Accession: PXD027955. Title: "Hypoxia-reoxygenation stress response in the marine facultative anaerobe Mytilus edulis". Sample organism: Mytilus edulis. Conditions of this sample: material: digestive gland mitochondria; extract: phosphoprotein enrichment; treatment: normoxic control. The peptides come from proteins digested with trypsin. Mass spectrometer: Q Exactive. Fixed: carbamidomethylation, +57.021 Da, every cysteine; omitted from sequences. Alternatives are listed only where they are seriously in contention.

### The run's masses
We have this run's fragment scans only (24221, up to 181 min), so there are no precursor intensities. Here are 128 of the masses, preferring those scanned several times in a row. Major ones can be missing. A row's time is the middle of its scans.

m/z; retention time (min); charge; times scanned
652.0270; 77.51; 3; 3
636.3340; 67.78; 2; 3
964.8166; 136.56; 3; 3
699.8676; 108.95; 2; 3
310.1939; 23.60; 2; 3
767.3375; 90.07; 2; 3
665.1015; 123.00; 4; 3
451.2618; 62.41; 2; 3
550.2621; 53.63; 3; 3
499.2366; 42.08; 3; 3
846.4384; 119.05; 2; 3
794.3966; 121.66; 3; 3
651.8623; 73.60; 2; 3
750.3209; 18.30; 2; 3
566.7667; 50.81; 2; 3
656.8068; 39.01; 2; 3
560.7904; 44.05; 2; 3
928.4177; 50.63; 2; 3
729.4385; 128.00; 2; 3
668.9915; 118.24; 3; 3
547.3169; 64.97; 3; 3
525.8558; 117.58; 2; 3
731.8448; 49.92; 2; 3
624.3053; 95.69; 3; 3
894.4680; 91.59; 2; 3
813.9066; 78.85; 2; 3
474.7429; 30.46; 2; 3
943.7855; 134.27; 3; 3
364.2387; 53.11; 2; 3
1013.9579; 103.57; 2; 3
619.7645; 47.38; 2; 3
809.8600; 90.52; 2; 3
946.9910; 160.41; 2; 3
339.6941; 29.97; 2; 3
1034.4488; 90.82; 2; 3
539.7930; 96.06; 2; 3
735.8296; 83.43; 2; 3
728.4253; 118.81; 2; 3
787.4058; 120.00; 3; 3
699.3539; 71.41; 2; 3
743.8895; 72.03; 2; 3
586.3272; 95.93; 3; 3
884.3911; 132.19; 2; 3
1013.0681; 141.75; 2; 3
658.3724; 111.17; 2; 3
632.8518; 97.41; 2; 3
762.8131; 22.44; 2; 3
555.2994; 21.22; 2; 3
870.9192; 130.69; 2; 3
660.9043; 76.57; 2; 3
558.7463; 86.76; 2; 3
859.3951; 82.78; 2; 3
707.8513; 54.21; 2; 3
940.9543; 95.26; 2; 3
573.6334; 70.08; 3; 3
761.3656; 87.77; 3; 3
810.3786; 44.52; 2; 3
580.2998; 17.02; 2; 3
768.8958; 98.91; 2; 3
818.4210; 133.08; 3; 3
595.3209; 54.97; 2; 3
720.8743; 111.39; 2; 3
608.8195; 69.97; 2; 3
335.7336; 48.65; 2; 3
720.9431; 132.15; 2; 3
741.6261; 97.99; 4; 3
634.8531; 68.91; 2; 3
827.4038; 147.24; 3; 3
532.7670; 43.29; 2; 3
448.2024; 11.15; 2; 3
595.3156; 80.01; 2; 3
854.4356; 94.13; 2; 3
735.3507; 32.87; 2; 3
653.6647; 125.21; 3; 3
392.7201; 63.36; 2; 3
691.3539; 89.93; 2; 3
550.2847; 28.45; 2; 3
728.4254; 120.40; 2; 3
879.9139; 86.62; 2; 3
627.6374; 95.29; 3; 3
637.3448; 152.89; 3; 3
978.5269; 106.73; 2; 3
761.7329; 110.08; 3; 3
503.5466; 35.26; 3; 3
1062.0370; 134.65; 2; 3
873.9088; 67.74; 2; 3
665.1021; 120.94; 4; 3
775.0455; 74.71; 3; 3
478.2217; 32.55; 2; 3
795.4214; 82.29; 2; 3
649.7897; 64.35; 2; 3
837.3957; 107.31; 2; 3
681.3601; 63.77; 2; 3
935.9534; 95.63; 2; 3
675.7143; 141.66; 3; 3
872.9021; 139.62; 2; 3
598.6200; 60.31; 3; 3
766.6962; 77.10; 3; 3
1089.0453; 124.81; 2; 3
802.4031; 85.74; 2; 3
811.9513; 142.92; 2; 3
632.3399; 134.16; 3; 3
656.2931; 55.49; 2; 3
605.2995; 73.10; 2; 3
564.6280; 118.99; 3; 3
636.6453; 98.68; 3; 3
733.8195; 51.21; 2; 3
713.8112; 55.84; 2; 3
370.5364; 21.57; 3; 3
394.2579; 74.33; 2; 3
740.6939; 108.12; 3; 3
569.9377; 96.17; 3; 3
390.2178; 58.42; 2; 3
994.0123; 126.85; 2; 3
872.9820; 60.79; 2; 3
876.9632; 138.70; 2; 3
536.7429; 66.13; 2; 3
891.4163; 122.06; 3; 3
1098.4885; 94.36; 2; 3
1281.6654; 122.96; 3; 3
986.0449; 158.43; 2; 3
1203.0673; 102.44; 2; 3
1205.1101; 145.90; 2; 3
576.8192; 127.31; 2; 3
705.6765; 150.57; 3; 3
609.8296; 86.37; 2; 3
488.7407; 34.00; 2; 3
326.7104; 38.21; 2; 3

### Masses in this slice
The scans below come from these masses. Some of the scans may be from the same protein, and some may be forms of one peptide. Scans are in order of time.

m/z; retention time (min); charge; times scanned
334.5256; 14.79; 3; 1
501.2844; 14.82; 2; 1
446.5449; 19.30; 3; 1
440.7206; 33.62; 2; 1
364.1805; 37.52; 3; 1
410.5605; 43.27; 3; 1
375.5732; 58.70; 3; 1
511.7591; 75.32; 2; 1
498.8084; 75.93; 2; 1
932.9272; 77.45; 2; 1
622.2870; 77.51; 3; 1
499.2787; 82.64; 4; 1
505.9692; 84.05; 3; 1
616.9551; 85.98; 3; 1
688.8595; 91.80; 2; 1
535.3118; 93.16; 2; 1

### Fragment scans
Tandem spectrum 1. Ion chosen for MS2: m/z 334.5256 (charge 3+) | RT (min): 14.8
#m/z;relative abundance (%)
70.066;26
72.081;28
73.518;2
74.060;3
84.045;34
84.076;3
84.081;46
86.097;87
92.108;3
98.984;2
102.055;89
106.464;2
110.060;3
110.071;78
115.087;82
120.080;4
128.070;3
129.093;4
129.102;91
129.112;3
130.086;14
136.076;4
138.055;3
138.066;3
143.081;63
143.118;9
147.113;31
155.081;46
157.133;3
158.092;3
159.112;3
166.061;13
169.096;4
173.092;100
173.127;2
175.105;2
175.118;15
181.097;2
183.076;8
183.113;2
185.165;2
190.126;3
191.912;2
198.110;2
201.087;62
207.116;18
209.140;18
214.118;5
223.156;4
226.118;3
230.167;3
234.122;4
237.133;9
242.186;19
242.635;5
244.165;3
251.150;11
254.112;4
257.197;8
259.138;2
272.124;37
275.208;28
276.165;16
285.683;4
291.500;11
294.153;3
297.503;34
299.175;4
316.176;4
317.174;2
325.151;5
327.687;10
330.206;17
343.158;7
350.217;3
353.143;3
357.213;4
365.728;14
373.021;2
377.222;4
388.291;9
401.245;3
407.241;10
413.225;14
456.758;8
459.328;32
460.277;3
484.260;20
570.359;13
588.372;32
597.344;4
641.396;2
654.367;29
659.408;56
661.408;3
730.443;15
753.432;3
Explained peaks: y1 +K = 147.113 | y1²⁺ = 74.060 | y2 +K = 275.208 | y3 +L = 388.291 | y4 +A = 459.328 | y4²⁺ = 230.167 | y5 +E = 588.372 | y6 +A = 659.408 | y6²⁺ = 330.206 | y7 +A = 730.443 | y7²⁺ = 365.728 | y8²⁺ +A = 401.245 | b2 +AE = 201.087 | b3 +A = 272.124 | b4 +A = 343.158 | y1-H2O = 129.102 | y1-NH3 = 130.086 | y2-H2O = 257.197 | y5-H2O = 570.359 | y5-H2O²⁺ = 285.683 | y6-H2O = 641.396 | y7-NH3²⁺ = 357.213 | y9-H2O²⁺ = 456.758 | b2-H2O = 183.076 | b3-H2O = 254.112 | b4-H2O = 325.151 | a2 = 173.092 | AAA internal = 214.118 | immonium E-H2O = 84.045 | immonium K-NH3 = 84.081 | immonium L/I = 86.097 | immonium E = 102.055
Suggested sequence: AEAAAEALKK - almost certain, 99%
From: Ubiquitin-like modifier-activating enzyme ATG7 (MEDL_31992, A0A8S3S9Q4)

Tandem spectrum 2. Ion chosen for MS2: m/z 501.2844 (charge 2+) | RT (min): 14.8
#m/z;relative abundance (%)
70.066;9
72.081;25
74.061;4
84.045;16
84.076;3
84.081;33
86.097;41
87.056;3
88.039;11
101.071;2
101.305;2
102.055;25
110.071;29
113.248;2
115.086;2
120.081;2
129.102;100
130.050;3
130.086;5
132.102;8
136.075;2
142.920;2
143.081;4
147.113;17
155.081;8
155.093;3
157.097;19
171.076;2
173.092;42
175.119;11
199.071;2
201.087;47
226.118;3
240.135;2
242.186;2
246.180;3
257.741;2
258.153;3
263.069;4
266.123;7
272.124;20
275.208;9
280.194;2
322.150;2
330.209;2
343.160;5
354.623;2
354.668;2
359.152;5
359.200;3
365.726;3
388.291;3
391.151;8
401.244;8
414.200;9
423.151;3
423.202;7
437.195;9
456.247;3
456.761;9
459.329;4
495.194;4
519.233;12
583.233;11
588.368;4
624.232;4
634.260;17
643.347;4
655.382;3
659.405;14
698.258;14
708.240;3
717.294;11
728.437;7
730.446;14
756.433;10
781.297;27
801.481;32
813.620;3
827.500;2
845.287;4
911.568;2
Same neutral mass as scan 1, in a different charge state and at about the same time. The peaks in common include that scan's y3, y4, y5, y6, y6²⁺, y7, y7²⁺ and y8²⁺.
Explained peaks: y1 +K = 147.113 | y2 +K = 275.208 | y3 +L = 388.291 | y4 +A = 459.329 | y5 +E = 588.368 | y6 +A = 659.405 | y6²⁺ = 330.209 | y7 +A = 730.446 | y7²⁺ = 365.726 | y8 +A = 801.481 | y8²⁺ = 401.244 | b2 +AE = 201.087 | b3 +A = 272.124 | b4 +A = 343.160 | b5 +A = 414.200 | y1-H2O = 129.102 | y1-NH3 = 130.086 | y9-H2O²⁺ = 456.761 | a2 = 173.092 | immonium E-H2O = 84.045 | immonium K-NH3 = 84.081 | immonium L/I = 86.097 | immonium E = 102.055
Suggested sequence: AEAAAEALKK - almost certain, 99%
From: Ubiquitin-like modifier-activating enzyme ATG7 (MEDL_31992, A0A8S3S9Q4)

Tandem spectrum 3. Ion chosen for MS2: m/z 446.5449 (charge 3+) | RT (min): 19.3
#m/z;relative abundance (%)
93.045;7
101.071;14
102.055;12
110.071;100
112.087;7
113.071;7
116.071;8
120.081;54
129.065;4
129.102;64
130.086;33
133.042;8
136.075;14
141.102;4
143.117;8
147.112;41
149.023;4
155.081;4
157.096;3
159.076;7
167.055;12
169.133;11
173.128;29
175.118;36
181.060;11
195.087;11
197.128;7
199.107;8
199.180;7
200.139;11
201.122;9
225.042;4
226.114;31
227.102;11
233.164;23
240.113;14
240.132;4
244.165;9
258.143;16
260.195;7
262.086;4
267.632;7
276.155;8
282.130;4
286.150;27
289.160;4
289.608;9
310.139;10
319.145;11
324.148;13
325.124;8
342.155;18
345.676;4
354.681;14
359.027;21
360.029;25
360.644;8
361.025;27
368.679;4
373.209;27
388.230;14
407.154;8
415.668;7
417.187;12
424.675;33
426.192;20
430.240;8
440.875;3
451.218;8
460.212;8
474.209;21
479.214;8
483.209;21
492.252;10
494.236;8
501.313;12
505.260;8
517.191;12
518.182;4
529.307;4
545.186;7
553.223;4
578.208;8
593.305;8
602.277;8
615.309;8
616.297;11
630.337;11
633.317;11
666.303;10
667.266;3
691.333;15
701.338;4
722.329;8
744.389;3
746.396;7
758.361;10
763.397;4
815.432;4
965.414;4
Explained peaks: y1 +K = 147.112 | y2 +E = 276.155 | y3 +P = 373.209 | y5 +DN = 602.277 | y6 +V = 701.338 | y7 +G = 758.361 | b2 +HG = 195.087 | b3 +F = 342.155 | b4 +H = 479.214 | b4²⁺ = 240.113 | b6²⁺ +TG = 319.145 | b7²⁺ +V = 368.679 | b8²⁺ +D = 426.192 | b9 +N = 965.414 | b9²⁺ = 483.209 | y1-H2O = 129.102 | y1-NH3 = 130.086 | y2-H2O = 258.143 | b3-H2O = 324.148 | b6-H2O²⁺ = 310.139 | b8-H2O²⁺ = 417.187 | b9-H2O²⁺ = 474.209 | a4 = 451.218 | immonium E = 102.055 | immonium H = 110.071 | immonium F = 120.081
Suggested sequence: HGFHTGVDNPEK - almost certain, 99%
From: Ubiquitin-like modifier-activating enzyme ATG7 (MEDL_31992, A0A8S3S9Q4)

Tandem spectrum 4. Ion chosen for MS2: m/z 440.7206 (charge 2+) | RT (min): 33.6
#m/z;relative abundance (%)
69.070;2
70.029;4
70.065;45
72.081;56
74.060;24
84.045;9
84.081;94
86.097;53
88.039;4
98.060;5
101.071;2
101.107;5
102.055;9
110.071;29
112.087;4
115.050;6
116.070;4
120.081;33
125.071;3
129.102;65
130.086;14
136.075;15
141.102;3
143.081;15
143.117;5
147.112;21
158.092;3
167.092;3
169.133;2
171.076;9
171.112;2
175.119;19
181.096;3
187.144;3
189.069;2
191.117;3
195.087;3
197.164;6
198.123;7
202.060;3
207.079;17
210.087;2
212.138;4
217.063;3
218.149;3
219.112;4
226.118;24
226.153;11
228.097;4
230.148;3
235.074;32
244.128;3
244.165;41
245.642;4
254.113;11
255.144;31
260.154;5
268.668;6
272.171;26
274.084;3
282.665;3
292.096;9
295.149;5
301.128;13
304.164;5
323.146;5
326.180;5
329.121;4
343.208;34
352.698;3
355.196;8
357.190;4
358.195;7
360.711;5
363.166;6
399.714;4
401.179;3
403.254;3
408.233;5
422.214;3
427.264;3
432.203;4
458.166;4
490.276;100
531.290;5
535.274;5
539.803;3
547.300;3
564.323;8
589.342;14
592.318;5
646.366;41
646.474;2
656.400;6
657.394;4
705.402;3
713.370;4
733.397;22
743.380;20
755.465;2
Explained peaks: y1 +R = 175.119 | y2 +P = 272.171 | y3 +A = 343.208 | y4 +F = 490.276 | y4²⁺ = 245.642 | y5 +V = 589.342 | y6 +G = 646.366 | y7 +S = 733.397 | b2 +M(ox)S = 235.074 | b3 +G = 292.096 | y1-NH3 = 158.092 | y2-NH3 = 255.144 | y3-NH3 = 326.180 | y7-H2O²⁺ = 358.195 | b2-CH4SO = 171.076 | b2-H2O = 217.063 | b3-CH4SO = 228.097 | b3-H2O = 274.084 | a2 = 207.079 | precursor-NH3²⁺ = 432.203 | FA-CO internal = 191.117 | FA internal = 219.112 | SGV-H2O internal = 226.118 | SGV internal = 244.128 | GVF internal = 304.164 | immonium P = 70.065 | immonium V = 72.081 | immonium R-NH3 = 112.087 | immonium F = 120.081
Suggested sequence: M(ox)SGVFAPR - almost certain, 99%
From: 40S ribosomal protein S4 (MEDL_13267, A0A8S3QPG8)

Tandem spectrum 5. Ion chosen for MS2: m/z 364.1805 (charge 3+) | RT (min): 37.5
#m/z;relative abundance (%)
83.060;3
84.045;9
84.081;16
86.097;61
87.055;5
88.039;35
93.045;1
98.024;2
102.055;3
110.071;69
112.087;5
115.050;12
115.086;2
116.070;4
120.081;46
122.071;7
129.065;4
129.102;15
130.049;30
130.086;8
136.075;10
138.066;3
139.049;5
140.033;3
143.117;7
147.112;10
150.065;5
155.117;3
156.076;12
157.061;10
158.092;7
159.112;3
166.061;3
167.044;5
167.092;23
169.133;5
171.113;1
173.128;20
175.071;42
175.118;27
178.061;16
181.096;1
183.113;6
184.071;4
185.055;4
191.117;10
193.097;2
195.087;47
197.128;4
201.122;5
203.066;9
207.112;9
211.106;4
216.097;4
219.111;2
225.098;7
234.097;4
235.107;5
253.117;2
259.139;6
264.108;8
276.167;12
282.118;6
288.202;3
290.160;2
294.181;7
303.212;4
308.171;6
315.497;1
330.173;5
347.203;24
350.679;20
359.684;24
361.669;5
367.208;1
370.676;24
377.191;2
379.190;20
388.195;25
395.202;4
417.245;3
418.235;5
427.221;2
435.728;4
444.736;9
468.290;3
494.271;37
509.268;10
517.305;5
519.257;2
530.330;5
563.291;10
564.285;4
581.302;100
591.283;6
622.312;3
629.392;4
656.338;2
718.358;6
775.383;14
Explained peaks: y1 +R = 175.118 | y2 +T = 276.167 | y3 +A = 347.203 | y4 +F = 494.271 | y5 +S = 581.302 | y6 +H = 718.358 | y6²⁺ = 359.684 | y7 +G = 775.383 | y7²⁺ = 388.195 | y8²⁺ +L = 444.736 | b2 +DS = 203.066 | y1-NH3 = 158.092 | y2-NH3 = 259.139 | y3-NH3 = 330.173 | y5-H2O = 563.291 | y6-H2O²⁺ = 350.679 | y7-H2O²⁺ = 379.190 | y8-H2O²⁺ = 435.728 | b2-H2O = 185.055 | a1 = 88.039 | a2 = 175.071 | LG-CO internal = 143.117 | GH-CO internal = 167.092 | LG internal = 171.113 | SL-CO internal = 173.128 | SL-H2O internal = 183.113 | FA-CO internal = 191.117 | GH internal = 195.087 | SL internal = 201.122 | SF-CO internal = 207.112 | FA internal = 219.111 | HS internal = 225.098 | SF internal = 235.107 | GHS-H2O internal = 264.108 | GHS internal = 282.118 | LGH internal = 308.171 | SLGH internal = 395.202 | immonium L/I = 86.097 | immonium H = 110.071 | immonium R-NH3 = 112.087 | immonium F = 120.081
Suggested sequence: DSLGHSFATR - almost certain, 99%
From: 40S ribosomal protein S4 (MEDL_13267, A0A8S3QPG8)

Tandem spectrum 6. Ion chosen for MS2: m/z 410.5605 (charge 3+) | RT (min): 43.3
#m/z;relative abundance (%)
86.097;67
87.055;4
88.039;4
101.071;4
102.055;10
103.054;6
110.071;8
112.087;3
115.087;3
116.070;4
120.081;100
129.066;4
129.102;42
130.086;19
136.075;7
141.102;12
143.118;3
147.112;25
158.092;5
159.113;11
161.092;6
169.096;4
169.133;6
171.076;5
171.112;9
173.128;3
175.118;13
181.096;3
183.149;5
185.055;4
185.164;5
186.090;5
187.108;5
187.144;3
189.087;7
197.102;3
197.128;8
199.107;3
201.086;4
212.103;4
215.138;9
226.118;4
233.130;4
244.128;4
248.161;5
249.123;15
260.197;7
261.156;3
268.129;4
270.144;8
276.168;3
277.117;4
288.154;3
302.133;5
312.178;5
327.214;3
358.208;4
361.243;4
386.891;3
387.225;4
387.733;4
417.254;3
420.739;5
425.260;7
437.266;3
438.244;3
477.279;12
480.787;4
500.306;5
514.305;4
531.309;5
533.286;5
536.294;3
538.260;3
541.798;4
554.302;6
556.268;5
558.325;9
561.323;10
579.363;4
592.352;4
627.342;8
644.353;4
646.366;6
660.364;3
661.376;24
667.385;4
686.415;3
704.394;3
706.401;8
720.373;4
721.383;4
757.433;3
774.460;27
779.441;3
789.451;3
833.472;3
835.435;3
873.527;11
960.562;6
Explained peaks: y1 +K = 147.112 | y2 +L = 260.197 | y3 +T = 361.243 | y5 +AE = 561.323 | b2 +KD = 244.128 | b5 +PNT = 556.268 | y1-H2O = 129.102 | y1-NH3 = 130.086 | y7-H2O = 757.433 | b2-H2O = 226.118 | b5-H2O = 538.260 | b10-H2O²⁺ = 533.286 | AET internal = 302.133 | immonium L/I = 86.097 | immonium N = 87.055 | immonium D = 88.039 | immonium E = 102.055
Suggested sequence: KDPNTLAETLK - more likely than not, 80%
From: FAS1 domain-containing protein (MEDL_61382, A0A8S3V683), if the peptide is right
Probably co-isolated: APTSVLFRPNK, charge 3, m/z 410.57; its peaks: b2 = 169.096 | y2 = 261.156 | b3 = 270.144 | y3 = 358.208 | y4 = 514.305 | y5 = 661.376 | y6 = 774.460 | y7 = 873.527 | y8 = 960.562

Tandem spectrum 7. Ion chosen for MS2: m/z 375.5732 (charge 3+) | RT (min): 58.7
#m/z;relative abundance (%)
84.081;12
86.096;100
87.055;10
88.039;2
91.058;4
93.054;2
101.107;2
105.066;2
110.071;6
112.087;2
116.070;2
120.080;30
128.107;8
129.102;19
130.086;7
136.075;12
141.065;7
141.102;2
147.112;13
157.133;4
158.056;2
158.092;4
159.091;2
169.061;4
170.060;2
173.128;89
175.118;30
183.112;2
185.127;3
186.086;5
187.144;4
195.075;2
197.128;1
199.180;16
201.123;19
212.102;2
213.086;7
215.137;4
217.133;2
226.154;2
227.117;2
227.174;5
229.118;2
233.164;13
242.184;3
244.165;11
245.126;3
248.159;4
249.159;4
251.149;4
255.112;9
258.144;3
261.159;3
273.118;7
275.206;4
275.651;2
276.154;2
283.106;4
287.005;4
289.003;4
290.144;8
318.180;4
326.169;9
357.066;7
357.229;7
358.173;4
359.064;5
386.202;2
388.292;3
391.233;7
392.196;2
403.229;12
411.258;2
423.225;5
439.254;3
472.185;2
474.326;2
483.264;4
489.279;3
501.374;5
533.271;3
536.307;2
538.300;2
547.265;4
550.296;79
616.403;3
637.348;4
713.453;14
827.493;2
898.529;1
Explained peaks: y1 +K = 147.112 | y2 +K = 275.206 | y3 +L = 388.292 | y4 +L = 501.374 | y5 +D = 616.403 | y6 +P = 713.453 | y6²⁺ = 357.229 | y7 +N = 827.493 | y8 +A = 898.529 | b2 +LL = 227.174 | y1-H2O = 129.102 | y1-NH3 = 130.086 | a2 = 199.180 | PDL internal = 326.169 | PDLL internal = 439.254 | immonium K-NH3 = 84.081 | immonium L/I = 86.096 | immonium N = 87.055 | immonium D = 88.039 | immonium K = 101.107
Suggested sequence: LLANPDLLKK - almost certain, 99%
From: FAS1 domain-containing protein (MEDL_61382, A0A8S3V683)

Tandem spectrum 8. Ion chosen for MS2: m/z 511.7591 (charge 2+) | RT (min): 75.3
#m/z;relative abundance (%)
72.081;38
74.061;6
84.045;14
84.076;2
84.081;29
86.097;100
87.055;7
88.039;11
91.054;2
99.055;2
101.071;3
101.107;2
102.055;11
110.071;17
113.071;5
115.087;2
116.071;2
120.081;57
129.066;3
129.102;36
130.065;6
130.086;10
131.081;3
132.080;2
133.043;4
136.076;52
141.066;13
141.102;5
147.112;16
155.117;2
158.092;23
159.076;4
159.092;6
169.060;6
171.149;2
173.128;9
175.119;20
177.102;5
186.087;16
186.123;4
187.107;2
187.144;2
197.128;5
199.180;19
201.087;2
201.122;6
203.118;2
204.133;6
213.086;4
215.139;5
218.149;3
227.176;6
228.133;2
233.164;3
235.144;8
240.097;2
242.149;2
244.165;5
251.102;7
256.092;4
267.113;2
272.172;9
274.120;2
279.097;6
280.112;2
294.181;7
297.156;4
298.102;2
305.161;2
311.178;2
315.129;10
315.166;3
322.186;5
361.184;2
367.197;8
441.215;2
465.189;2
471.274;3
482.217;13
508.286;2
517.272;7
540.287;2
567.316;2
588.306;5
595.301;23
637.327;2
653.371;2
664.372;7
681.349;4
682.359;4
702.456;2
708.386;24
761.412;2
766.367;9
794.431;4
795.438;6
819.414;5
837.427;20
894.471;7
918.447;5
Explained peaks: y1 +R = 175.119 | y2 +F = 322.186 | y3 +C = 482.217 | y4 +L = 595.301 | y5 +I = 708.386 | y6 +E = 837.427 | b2 +NA = 186.087 | b3 +E = 315.129 | y2-NH3 = 305.161 | y3-NH3 = 465.189 | y6-H2O = 819.414 | b2-NH3 = 169.060 | b3-NH3 = 298.102 | a1 = 87.055 | a2 = 158.092 | immonium E-H2O = 84.045 | immonium L/I = 86.097 | immonium E = 102.055 | immonium F = 120.081 | immonium C(cam) = 133.043
Suggested sequence: NAEILCFR - almost certain, 99%
From: Ubiquitin-like modifier-activating enzyme ATG7 (MEDL_31992, A0A8S3S9Q4)

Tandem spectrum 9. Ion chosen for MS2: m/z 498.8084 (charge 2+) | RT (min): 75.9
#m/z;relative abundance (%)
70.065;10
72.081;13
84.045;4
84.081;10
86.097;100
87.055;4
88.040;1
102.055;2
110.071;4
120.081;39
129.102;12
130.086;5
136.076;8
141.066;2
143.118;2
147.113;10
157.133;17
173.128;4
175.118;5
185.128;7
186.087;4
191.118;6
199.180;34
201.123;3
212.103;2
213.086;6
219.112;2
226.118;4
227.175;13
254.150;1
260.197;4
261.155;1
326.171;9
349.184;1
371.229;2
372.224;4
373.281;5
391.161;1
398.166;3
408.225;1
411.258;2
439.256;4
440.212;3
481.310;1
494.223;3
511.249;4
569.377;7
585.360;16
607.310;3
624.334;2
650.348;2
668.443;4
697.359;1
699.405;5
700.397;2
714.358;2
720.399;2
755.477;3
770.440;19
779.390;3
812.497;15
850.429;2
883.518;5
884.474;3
Compared with scan 7, the neutral mass is about 128.10 Da lighter. Shared peaks include scan 7's b2 and y1. Shifted by that mass: that scan's y3 to 260.197 (y2 here), y4 to 373.281 (y3 here), y6 to 585.360 (y5 here), y7 to 699.405 (y6 here), y8 to 770.440 (y7 here).
Explained peaks: y1 +K = 147.113 | y2 +L = 260.197 | y3 +L = 373.281 | y5 +PD = 585.360 | y6 +N = 699.405 | y7 +A = 770.440 | y8 +L = 883.518 | b2 +LL = 227.175 | b6 = 624.334 | y1-H2O = 129.102 | y1-NH3 = 130.086 | b6-NH3 = 607.310 | a2 = 199.180 | LA-CO internal = 157.133 | LA internal = 185.128 | AN internal = 186.087 | NP internal = 212.103 | PD internal = 213.086 | PDL internal = 326.171 | ANPD internal = 398.166 | PDLL internal = 439.256 | NPDL internal = 440.212 | immonium P = 70.065 | immonium K-NH3 = 84.081 | immonium L/I = 86.097 | immonium N = 87.055 | immonium D = 88.040
Suggested sequence: LLANPDLLK - almost certain, 99%
From: FAS1 domain-containing protein (MEDL_61382, A0A8S3V683)

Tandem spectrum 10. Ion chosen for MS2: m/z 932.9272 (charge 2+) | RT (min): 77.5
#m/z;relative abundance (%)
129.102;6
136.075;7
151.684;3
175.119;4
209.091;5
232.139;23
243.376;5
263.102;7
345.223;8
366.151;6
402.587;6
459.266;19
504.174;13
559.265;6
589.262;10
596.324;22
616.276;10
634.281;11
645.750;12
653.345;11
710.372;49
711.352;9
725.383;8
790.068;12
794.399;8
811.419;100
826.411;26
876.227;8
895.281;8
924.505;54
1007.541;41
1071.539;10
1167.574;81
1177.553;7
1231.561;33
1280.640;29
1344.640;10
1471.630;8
Explained peaks: y1 +R = 175.119 | y2 +G = 232.139 | y3 +L = 345.223 | y4 +N = 459.266 | y5 +H = 596.324 | y6 +G = 653.345 | y7 +G = 710.372 | y8 +T = 811.419 | y9 +I = 924.505 | y10 +M(ox) = 1071.539 | y11 +C = 1231.561 | y12 +L = 1344.640 | b2 +FD = 263.102 | b6 = 634.281 | y10-CH4SO = 1007.541 | y12-CH4SO = 1280.640 | b5-NH3 = 504.174 | GGHN internal = 366.151
Suggested sequence: FDSGNLCM(ox)ITGGHNLGR - almost certain, 99%
From: 40S ribosomal protein S4 (MEDL_13267, A0A8S3QPG8)

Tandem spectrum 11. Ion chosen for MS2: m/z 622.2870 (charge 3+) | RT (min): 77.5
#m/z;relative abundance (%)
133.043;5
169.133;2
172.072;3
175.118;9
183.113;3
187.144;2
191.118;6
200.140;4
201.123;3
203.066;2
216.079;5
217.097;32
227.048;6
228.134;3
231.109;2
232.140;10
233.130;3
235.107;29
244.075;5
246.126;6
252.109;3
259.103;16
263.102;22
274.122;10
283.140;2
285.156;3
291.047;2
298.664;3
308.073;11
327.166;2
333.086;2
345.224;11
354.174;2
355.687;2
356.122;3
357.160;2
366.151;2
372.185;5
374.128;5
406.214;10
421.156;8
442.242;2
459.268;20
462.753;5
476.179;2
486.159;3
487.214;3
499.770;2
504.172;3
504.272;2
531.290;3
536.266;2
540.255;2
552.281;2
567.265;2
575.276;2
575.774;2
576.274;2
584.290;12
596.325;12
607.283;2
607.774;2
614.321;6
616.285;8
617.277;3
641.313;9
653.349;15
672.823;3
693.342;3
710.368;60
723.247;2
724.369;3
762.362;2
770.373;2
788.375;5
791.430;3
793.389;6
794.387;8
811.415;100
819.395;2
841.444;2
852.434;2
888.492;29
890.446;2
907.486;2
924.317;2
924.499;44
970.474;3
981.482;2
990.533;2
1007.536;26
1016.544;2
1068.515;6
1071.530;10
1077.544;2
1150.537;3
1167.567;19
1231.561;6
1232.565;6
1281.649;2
Same neutral mass as scan 10, in a different charge state and at about the same time. Shared peaks include scan 10's y4, y5, y6, y7, y8, y9, y10 and y11.
Explained peaks: y1 +R = 175.118 | y2 +G = 232.140 | y3 +L = 345.224 | y4 +N = 459.268 | y5 +H = 596.325 | y5²⁺ = 298.664 | y6 +G = 653.349 | y7 +G = 710.368 | y7²⁺ = 355.687 | y8 +T = 811.415 | y8²⁺ = 406.214 | y9 +I = 924.499 | y9²⁺ = 462.753 | y10 +M(ox) = 1071.530 | y10²⁺ = 536.266 | y11 +C = 1231.561 | y11²⁺ = 616.285 | y12²⁺ +L = 672.823 | b2 +FD = 263.102 | y4-NH3 = 442.242 | y7-NH3 = 693.342 | y8-NH3 = 794.387 | y10-CH4SO = 1007.536 | y10-CH4SO²⁺ = 504.272 | y11-CH4SO = 1167.567 | y11-CH4SO²⁺ = 584.290 | y11-H2O²⁺ = 607.283 | y11-NH3²⁺ = 607.774 | b5-NH3 = 504.172 | b8-NH3 = 924.317 | a2 = 235.107 | GN internal = 172.072 | NL-CO internal = 200.140 | DS internal = 203.066 | NL internal = 228.134 | LC-CO internal = 246.126 | HN internal = 252.109 | SGN internal = 259.103 | LC internal = 274.122 | GNL internal = 285.156 | CM(ox) internal = 308.073 | GGHN internal = 366.151 | SGNL internal = 372.185 | DSGN internal = 374.128 | LCM(ox) internal = 421.156 | immonium C(cam) = 133.043 | y11 iso1 = 1232.565
Suggested sequence: FDSGNLCM(ox)ITGGHNLGR - almost certain, 99%
From: 40S ribosomal protein S4 (MEDL_13267, A0A8S3QPG8)

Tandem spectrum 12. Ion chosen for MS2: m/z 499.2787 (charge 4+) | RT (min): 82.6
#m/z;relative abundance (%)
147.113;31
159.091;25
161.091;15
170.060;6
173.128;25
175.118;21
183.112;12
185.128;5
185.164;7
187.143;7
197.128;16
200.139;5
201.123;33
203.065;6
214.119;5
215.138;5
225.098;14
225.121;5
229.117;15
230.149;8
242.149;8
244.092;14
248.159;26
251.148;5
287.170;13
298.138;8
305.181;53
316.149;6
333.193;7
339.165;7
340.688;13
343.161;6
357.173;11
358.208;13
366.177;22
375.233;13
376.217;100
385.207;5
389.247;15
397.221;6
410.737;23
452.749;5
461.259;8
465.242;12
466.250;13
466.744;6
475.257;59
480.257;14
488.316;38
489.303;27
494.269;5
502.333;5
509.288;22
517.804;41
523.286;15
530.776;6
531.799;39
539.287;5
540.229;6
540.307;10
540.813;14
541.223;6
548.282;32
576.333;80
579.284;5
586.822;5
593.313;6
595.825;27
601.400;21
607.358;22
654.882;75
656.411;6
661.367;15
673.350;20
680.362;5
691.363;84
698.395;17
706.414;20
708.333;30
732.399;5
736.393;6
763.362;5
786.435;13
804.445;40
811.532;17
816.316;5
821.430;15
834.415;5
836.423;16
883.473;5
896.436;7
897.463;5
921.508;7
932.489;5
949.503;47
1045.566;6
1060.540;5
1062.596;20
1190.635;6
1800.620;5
Explained peaks: y1 +K = 147.113 | y2 +T = 248.159 | y3 +G = 305.181 | y4 +A = 376.217 | y5 +L = 489.303 | y6 +S = 576.333 | y7 +D = 691.363 | y8 +L = 804.445 | y9 +Q = 932.489 | b5 = 607.358 | b6 +V = 706.414 | b7²⁺ +N = 410.737 | b8 +E = 949.503 | b8²⁺ = 475.257 | b9 +L = 1062.596 | b9²⁺ = 531.799 | b10 +Q = 1190.635 | b10²⁺ = 595.825 | b14³⁺ = 540.307 | y2-H2O = 230.149 | y3-H2O = 287.170 | y4-H2O = 358.208 | y7-H2O = 673.350 | y8-H2O = 786.435 | b8-H2O²⁺ = 466.250 | b8-NH3²⁺ = 466.744 | b9-NH3 = 1045.566 | b9-NH3²⁺ = 523.286 | b10-H2O²⁺ = 586.822 | a8 = 921.508 | SL-CO internal = 173.128 | SL-H2O internal = 183.112 | LA internal = 185.128 | SL internal = 201.123 | DS internal = 203.065 | VN internal = 214.119 | DL internal = 229.117 | LQ internal = 242.149 | NE internal = 244.092 | LH internal = 251.148 | LDS-H2O internal = 298.138 | LDS internal = 316.149 | NEL-H2O internal = 339.165 | VNE internal = 343.161 | NEL internal = 357.173 | DLH internal = 366.177 | DLHV internal = 465.242 | KDLH internal = 494.269
Suggested sequence: LKDLHVNELQLDSLAGTK - almost certain, 98%
From: FAS1 domain-containing protein (MEDL_61382, A0A8S3V683)

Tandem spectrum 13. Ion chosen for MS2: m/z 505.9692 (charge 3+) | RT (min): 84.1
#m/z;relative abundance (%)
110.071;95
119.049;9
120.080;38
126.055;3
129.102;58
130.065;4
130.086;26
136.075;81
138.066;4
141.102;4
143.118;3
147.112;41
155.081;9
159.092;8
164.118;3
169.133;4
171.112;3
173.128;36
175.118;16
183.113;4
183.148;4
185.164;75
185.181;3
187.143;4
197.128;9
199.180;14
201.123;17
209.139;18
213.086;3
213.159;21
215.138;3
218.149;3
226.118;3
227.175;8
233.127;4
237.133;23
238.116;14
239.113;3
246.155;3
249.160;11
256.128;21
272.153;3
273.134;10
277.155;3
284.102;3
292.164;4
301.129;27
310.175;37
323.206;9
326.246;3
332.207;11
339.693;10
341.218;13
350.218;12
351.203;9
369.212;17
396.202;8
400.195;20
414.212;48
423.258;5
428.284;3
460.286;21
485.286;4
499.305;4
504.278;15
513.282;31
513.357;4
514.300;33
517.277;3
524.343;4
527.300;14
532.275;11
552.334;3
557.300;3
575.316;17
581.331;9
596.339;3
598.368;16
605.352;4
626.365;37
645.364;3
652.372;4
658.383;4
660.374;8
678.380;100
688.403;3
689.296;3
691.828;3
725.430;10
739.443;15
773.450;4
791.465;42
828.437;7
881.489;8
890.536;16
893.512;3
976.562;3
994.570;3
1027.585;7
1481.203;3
Explained peaks: y1 +K = 147.112 | y2 +Y = 310.175 | y3 +I = 423.258 | y5 +GT = 581.331 | y6 +P = 678.380 | y6²⁺ = 339.693 | y7 +I = 791.465 | y8 +V = 890.536 | y9 +H = 1027.585 | y9²⁺ = 514.300 | y11²⁺ +LY = 652.372 | b2 +VL = 213.159 | b3 +L = 326.246 | b5 +YH = 626.365 | b6 +V = 725.430 | y1-H2O = 129.102 | y1-NH3 = 130.086 | y2-H2O = 292.164 | y6-H2O = 660.374 | y7-H2O = 773.450 | a2 = 185.164 | a5 = 598.368 | PG internal = 155.081 | TI-CO internal = 187.143 | TI-H2O internal = 197.128 | LL-CO internal = 199.180 | HV-CO internal = 209.139 | TI internal = 215.138 | LL internal = 227.175 | HV internal = 237.133 | PGT-H2O internal = 238.116 | LY-CO internal = 249.160 | PGT internal = 256.128 | YH-CO internal = 273.134 | LY internal = 277.155 | YH internal = 301.129 | HVI internal = 350.218 | IPGT internal = 369.212 | YHV internal = 400.195 | LYH internal = 414.212 | LYHV internal = 513.282 | PGTIY internal = 532.275 | immonium H = 110.071 | immonium Y = 136.075
Suggested sequence: VLLYHVIPGTIYK - almost certain, 99%
From: FAS1 domain-containing protein (MEDL_61382, A0A8S3V683)

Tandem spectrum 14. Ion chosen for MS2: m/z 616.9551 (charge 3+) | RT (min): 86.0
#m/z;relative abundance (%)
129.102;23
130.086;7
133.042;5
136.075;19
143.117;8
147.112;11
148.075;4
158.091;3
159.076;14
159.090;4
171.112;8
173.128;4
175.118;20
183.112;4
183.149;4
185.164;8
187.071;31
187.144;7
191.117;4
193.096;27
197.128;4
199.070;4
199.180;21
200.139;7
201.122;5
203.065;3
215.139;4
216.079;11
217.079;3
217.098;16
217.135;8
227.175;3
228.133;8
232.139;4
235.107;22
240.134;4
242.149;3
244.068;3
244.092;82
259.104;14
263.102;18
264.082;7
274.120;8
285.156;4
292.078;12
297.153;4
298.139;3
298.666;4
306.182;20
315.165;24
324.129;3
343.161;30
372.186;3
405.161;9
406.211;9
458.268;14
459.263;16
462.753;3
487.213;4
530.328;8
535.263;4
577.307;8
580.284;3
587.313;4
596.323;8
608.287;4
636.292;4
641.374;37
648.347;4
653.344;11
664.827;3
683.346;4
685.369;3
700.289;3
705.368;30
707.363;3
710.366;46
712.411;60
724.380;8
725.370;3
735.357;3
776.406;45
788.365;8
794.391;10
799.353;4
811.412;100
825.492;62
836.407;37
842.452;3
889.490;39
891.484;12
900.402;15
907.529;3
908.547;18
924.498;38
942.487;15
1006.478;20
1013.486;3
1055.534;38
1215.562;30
Compared with scan 11, the neutral mass is about 16.00 Da lighter. The peaks in common include that scan's y5, y5²⁺, y6, y7, y8, y8²⁺, y9 and y9²⁺. Moved by the same mass, divided by the ion's charge: scan 11's y10 to 1055.534, y11 to 1215.562, y11²⁺ to 608.287, y12²⁺ to 664.827.
Explained peaks: y1 +R = 175.118 | y2 +G = 232.139 | y4 +NL = 459.263 | y5 +H = 596.323 | y5²⁺ = 298.666 | y6 +G = 653.344 | y7 +G = 710.366 | y8 +T = 811.412 | y8²⁺ = 406.211 | y9 +I = 924.498 | y9²⁺ = 462.753 | y10 +M = 1055.534 | y11 +C = 1215.562 | y11²⁺ = 608.287 | y12²⁺ +L = 664.827 | b2 +FD = 263.102 | y1-NH3 = 158.091 | y8-NH3 = 794.391 | a2 = 235.107 | SGN internal = 259.104 | GNL internal = 285.156 | SGNL internal = 372.186 | LCM internal = 405.161 | immonium C(cam) = 133.042
Suggested sequence: FDSGNLCMITGGHNLGR - almost certain, 99%
From: 40S ribosomal protein S4 (MEDL_13267, A0A8S3QPG8)

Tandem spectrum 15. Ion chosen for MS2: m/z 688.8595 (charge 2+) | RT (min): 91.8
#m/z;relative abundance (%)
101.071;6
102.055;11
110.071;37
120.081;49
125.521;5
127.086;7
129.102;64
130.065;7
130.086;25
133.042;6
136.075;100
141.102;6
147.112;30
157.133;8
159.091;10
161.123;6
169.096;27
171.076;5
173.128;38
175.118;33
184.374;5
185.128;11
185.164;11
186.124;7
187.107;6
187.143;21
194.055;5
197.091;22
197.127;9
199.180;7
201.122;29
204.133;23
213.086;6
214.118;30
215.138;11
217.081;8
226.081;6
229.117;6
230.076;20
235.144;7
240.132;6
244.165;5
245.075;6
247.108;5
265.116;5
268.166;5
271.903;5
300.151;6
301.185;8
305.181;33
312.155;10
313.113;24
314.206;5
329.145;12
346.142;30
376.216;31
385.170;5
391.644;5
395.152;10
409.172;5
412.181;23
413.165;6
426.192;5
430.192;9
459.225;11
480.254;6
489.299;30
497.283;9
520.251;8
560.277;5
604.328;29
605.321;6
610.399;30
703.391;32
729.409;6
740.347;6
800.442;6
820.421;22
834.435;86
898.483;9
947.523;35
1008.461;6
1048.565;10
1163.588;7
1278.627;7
Explained peaks: y1 +K = 147.112 | y2 +G = 204.133 | y3 +T = 305.181 | y4 +A = 376.216 | y5 +I = 489.299 | y6 +D = 604.328 | y7 +V = 703.391 | y8 +M = 834.435 | y9 +I = 947.523 | y10 +T = 1048.565 | y11 +D = 1163.588 | b2 +VN = 214.118 | b3 +D = 329.145 | b4 +T = 430.192 | y1-H2O = 129.102 | y1-NH3 = 130.086 | y2-NH3 = 187.107 | b2-NH3 = 197.091 | b4-H2O = 412.181 | b4-NH3 = 413.165 | a2 = 186.124 | DIA internal = 300.151 | MVD internal = 346.142 | IMVD internal = 459.225
Suggested sequence: VNDTIMVDIATGK - almost certain, 99%
From: 40S ribosomal protein S4 (MEDL_13267, A0A8S3QPG8)

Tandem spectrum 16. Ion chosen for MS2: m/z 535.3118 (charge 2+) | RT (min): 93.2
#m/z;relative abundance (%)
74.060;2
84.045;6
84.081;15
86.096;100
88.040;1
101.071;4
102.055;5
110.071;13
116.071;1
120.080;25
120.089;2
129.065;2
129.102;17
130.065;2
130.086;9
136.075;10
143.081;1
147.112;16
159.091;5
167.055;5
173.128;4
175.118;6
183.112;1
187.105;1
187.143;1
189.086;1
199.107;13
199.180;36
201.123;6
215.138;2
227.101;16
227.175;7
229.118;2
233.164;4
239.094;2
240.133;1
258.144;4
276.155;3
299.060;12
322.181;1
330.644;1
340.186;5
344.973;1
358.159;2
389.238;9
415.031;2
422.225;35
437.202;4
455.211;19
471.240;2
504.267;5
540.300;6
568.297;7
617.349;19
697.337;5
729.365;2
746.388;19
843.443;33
Explained peaks: y1 +K = 147.112 | y2 +E = 276.155 | y3 +L = 389.238 | y4 +D = 504.267 | y5 +L = 617.349 | y6 +E = 746.388 | y7 +P = 843.443 | y7²⁺ = 422.225 | b2 +LL = 227.175 | y1-H2O = 129.102 | y1-NH3 = 130.086 | y2-H2O = 258.144 | y6-NH3 = 729.365 | a2 = 199.180 | PE-CO internal = 199.107 | LD-CO internal = 201.123 | PE internal = 227.101 | LD internal = 229.118 | LPE internal = 340.186 | ELD internal = 358.159 | PELD internal = 455.211 | ELDL internal = 471.240 | PELDL internal = 568.297 | PELDLE internal = 697.337 | immonium E-H2O = 84.045 | immonium K-NH3 = 84.081 | immonium L/I = 86.096 | immonium D = 88.040 | immonium E = 102.055
Suggested sequence: LLPELDLEK - almost certain, 99%
From: Ubiquitin-like modifier-activating enzyme ATG7 (MEDL_31992, A0A8S3S9Q4)

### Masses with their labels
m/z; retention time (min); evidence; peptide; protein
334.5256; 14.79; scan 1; AEAAAEALKK; Ubiquitin-like modifier-activating enzyme ATG7 (A0A8S3S9Q4)
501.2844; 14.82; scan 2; AEAAAEALKK; Ubiquitin-like modifier-activating enzyme ATG7 (A0A8S3S9Q4)
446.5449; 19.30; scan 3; HGFHTGVDNPEK; Ubiquitin-like modifier-activating enzyme ATG7 (A0A8S3S9Q4)
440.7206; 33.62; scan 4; M(ox)SGVFAPR; 40S ribosomal protein S4 (A0A8S3QPG8)
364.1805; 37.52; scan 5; DSLGHSFATR; 40S ribosomal protein S4 (A0A8S3QPG8)
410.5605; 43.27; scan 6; KDPNTLAETLK (uncertain); FAS1 domain-containing protein (A0A8S3V683), if the peptide is right
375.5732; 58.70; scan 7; LLANPDLLKK; FAS1 domain-containing protein (A0A8S3V683)
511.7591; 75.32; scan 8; NAEILCFR; Ubiquitin-like modifier-activating enzyme ATG7 (A0A8S3S9Q4)
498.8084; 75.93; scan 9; LLANPDLLK; FAS1 domain-containing protein (A0A8S3V683)
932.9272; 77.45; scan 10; FDSGNLCM(ox)ITGGHNLGR; 40S ribosomal protein S4 (A0A8S3QPG8)
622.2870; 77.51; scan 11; FDSGNLCM(ox)ITGGHNLGR; 40S ribosomal protein S4 (A0A8S3QPG8)
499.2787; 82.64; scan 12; LKDLHVNELQLDSLAGTK; FAS1 domain-containing protein (A0A8S3V683)
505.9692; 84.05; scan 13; VLLYHVIPGTIYK; FAS1 domain-containing protein (A0A8S3V683)
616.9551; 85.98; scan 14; FDSGNLCMITGGHNLGR; 40S ribosomal protein S4 (A0A8S3QPG8)
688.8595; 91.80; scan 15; VNDTIMVDIATGK; 40S ribosomal protein S4 (A0A8S3QPG8)
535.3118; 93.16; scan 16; LLPELDLEK; Ubiquitin-like modifier-activating enzyme ATG7 (A0A8S3S9Q4)

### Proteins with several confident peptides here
- Scans 1, 2, 3, 8 and 16: 4 peptides of Ubiquitin-like modifier-activating enzyme ATG7 (MEDL_31992, A0A8S3S9Q4). These scans cover residues 89-96, 171-179, 241-250 and 335-346 of its 523 residues.
- Scans 4, 5, 10, 11, 14 and 15: 4 peptides of 40S ribosomal protein S4 (MEDL_13267, A0A8S3QPG8). These scans cover residues 24-31, 157-169, 176-192 and 213-222 of its 260 residues.
- Scans 7, 9, 12 and 13: 4 peptides of FAS1 domain-containing protein (MEDL_61382, A0A8S3V683). These scans cover residues 100-117 and 214-236 of its 303 residues. Scan 6 may belong here too.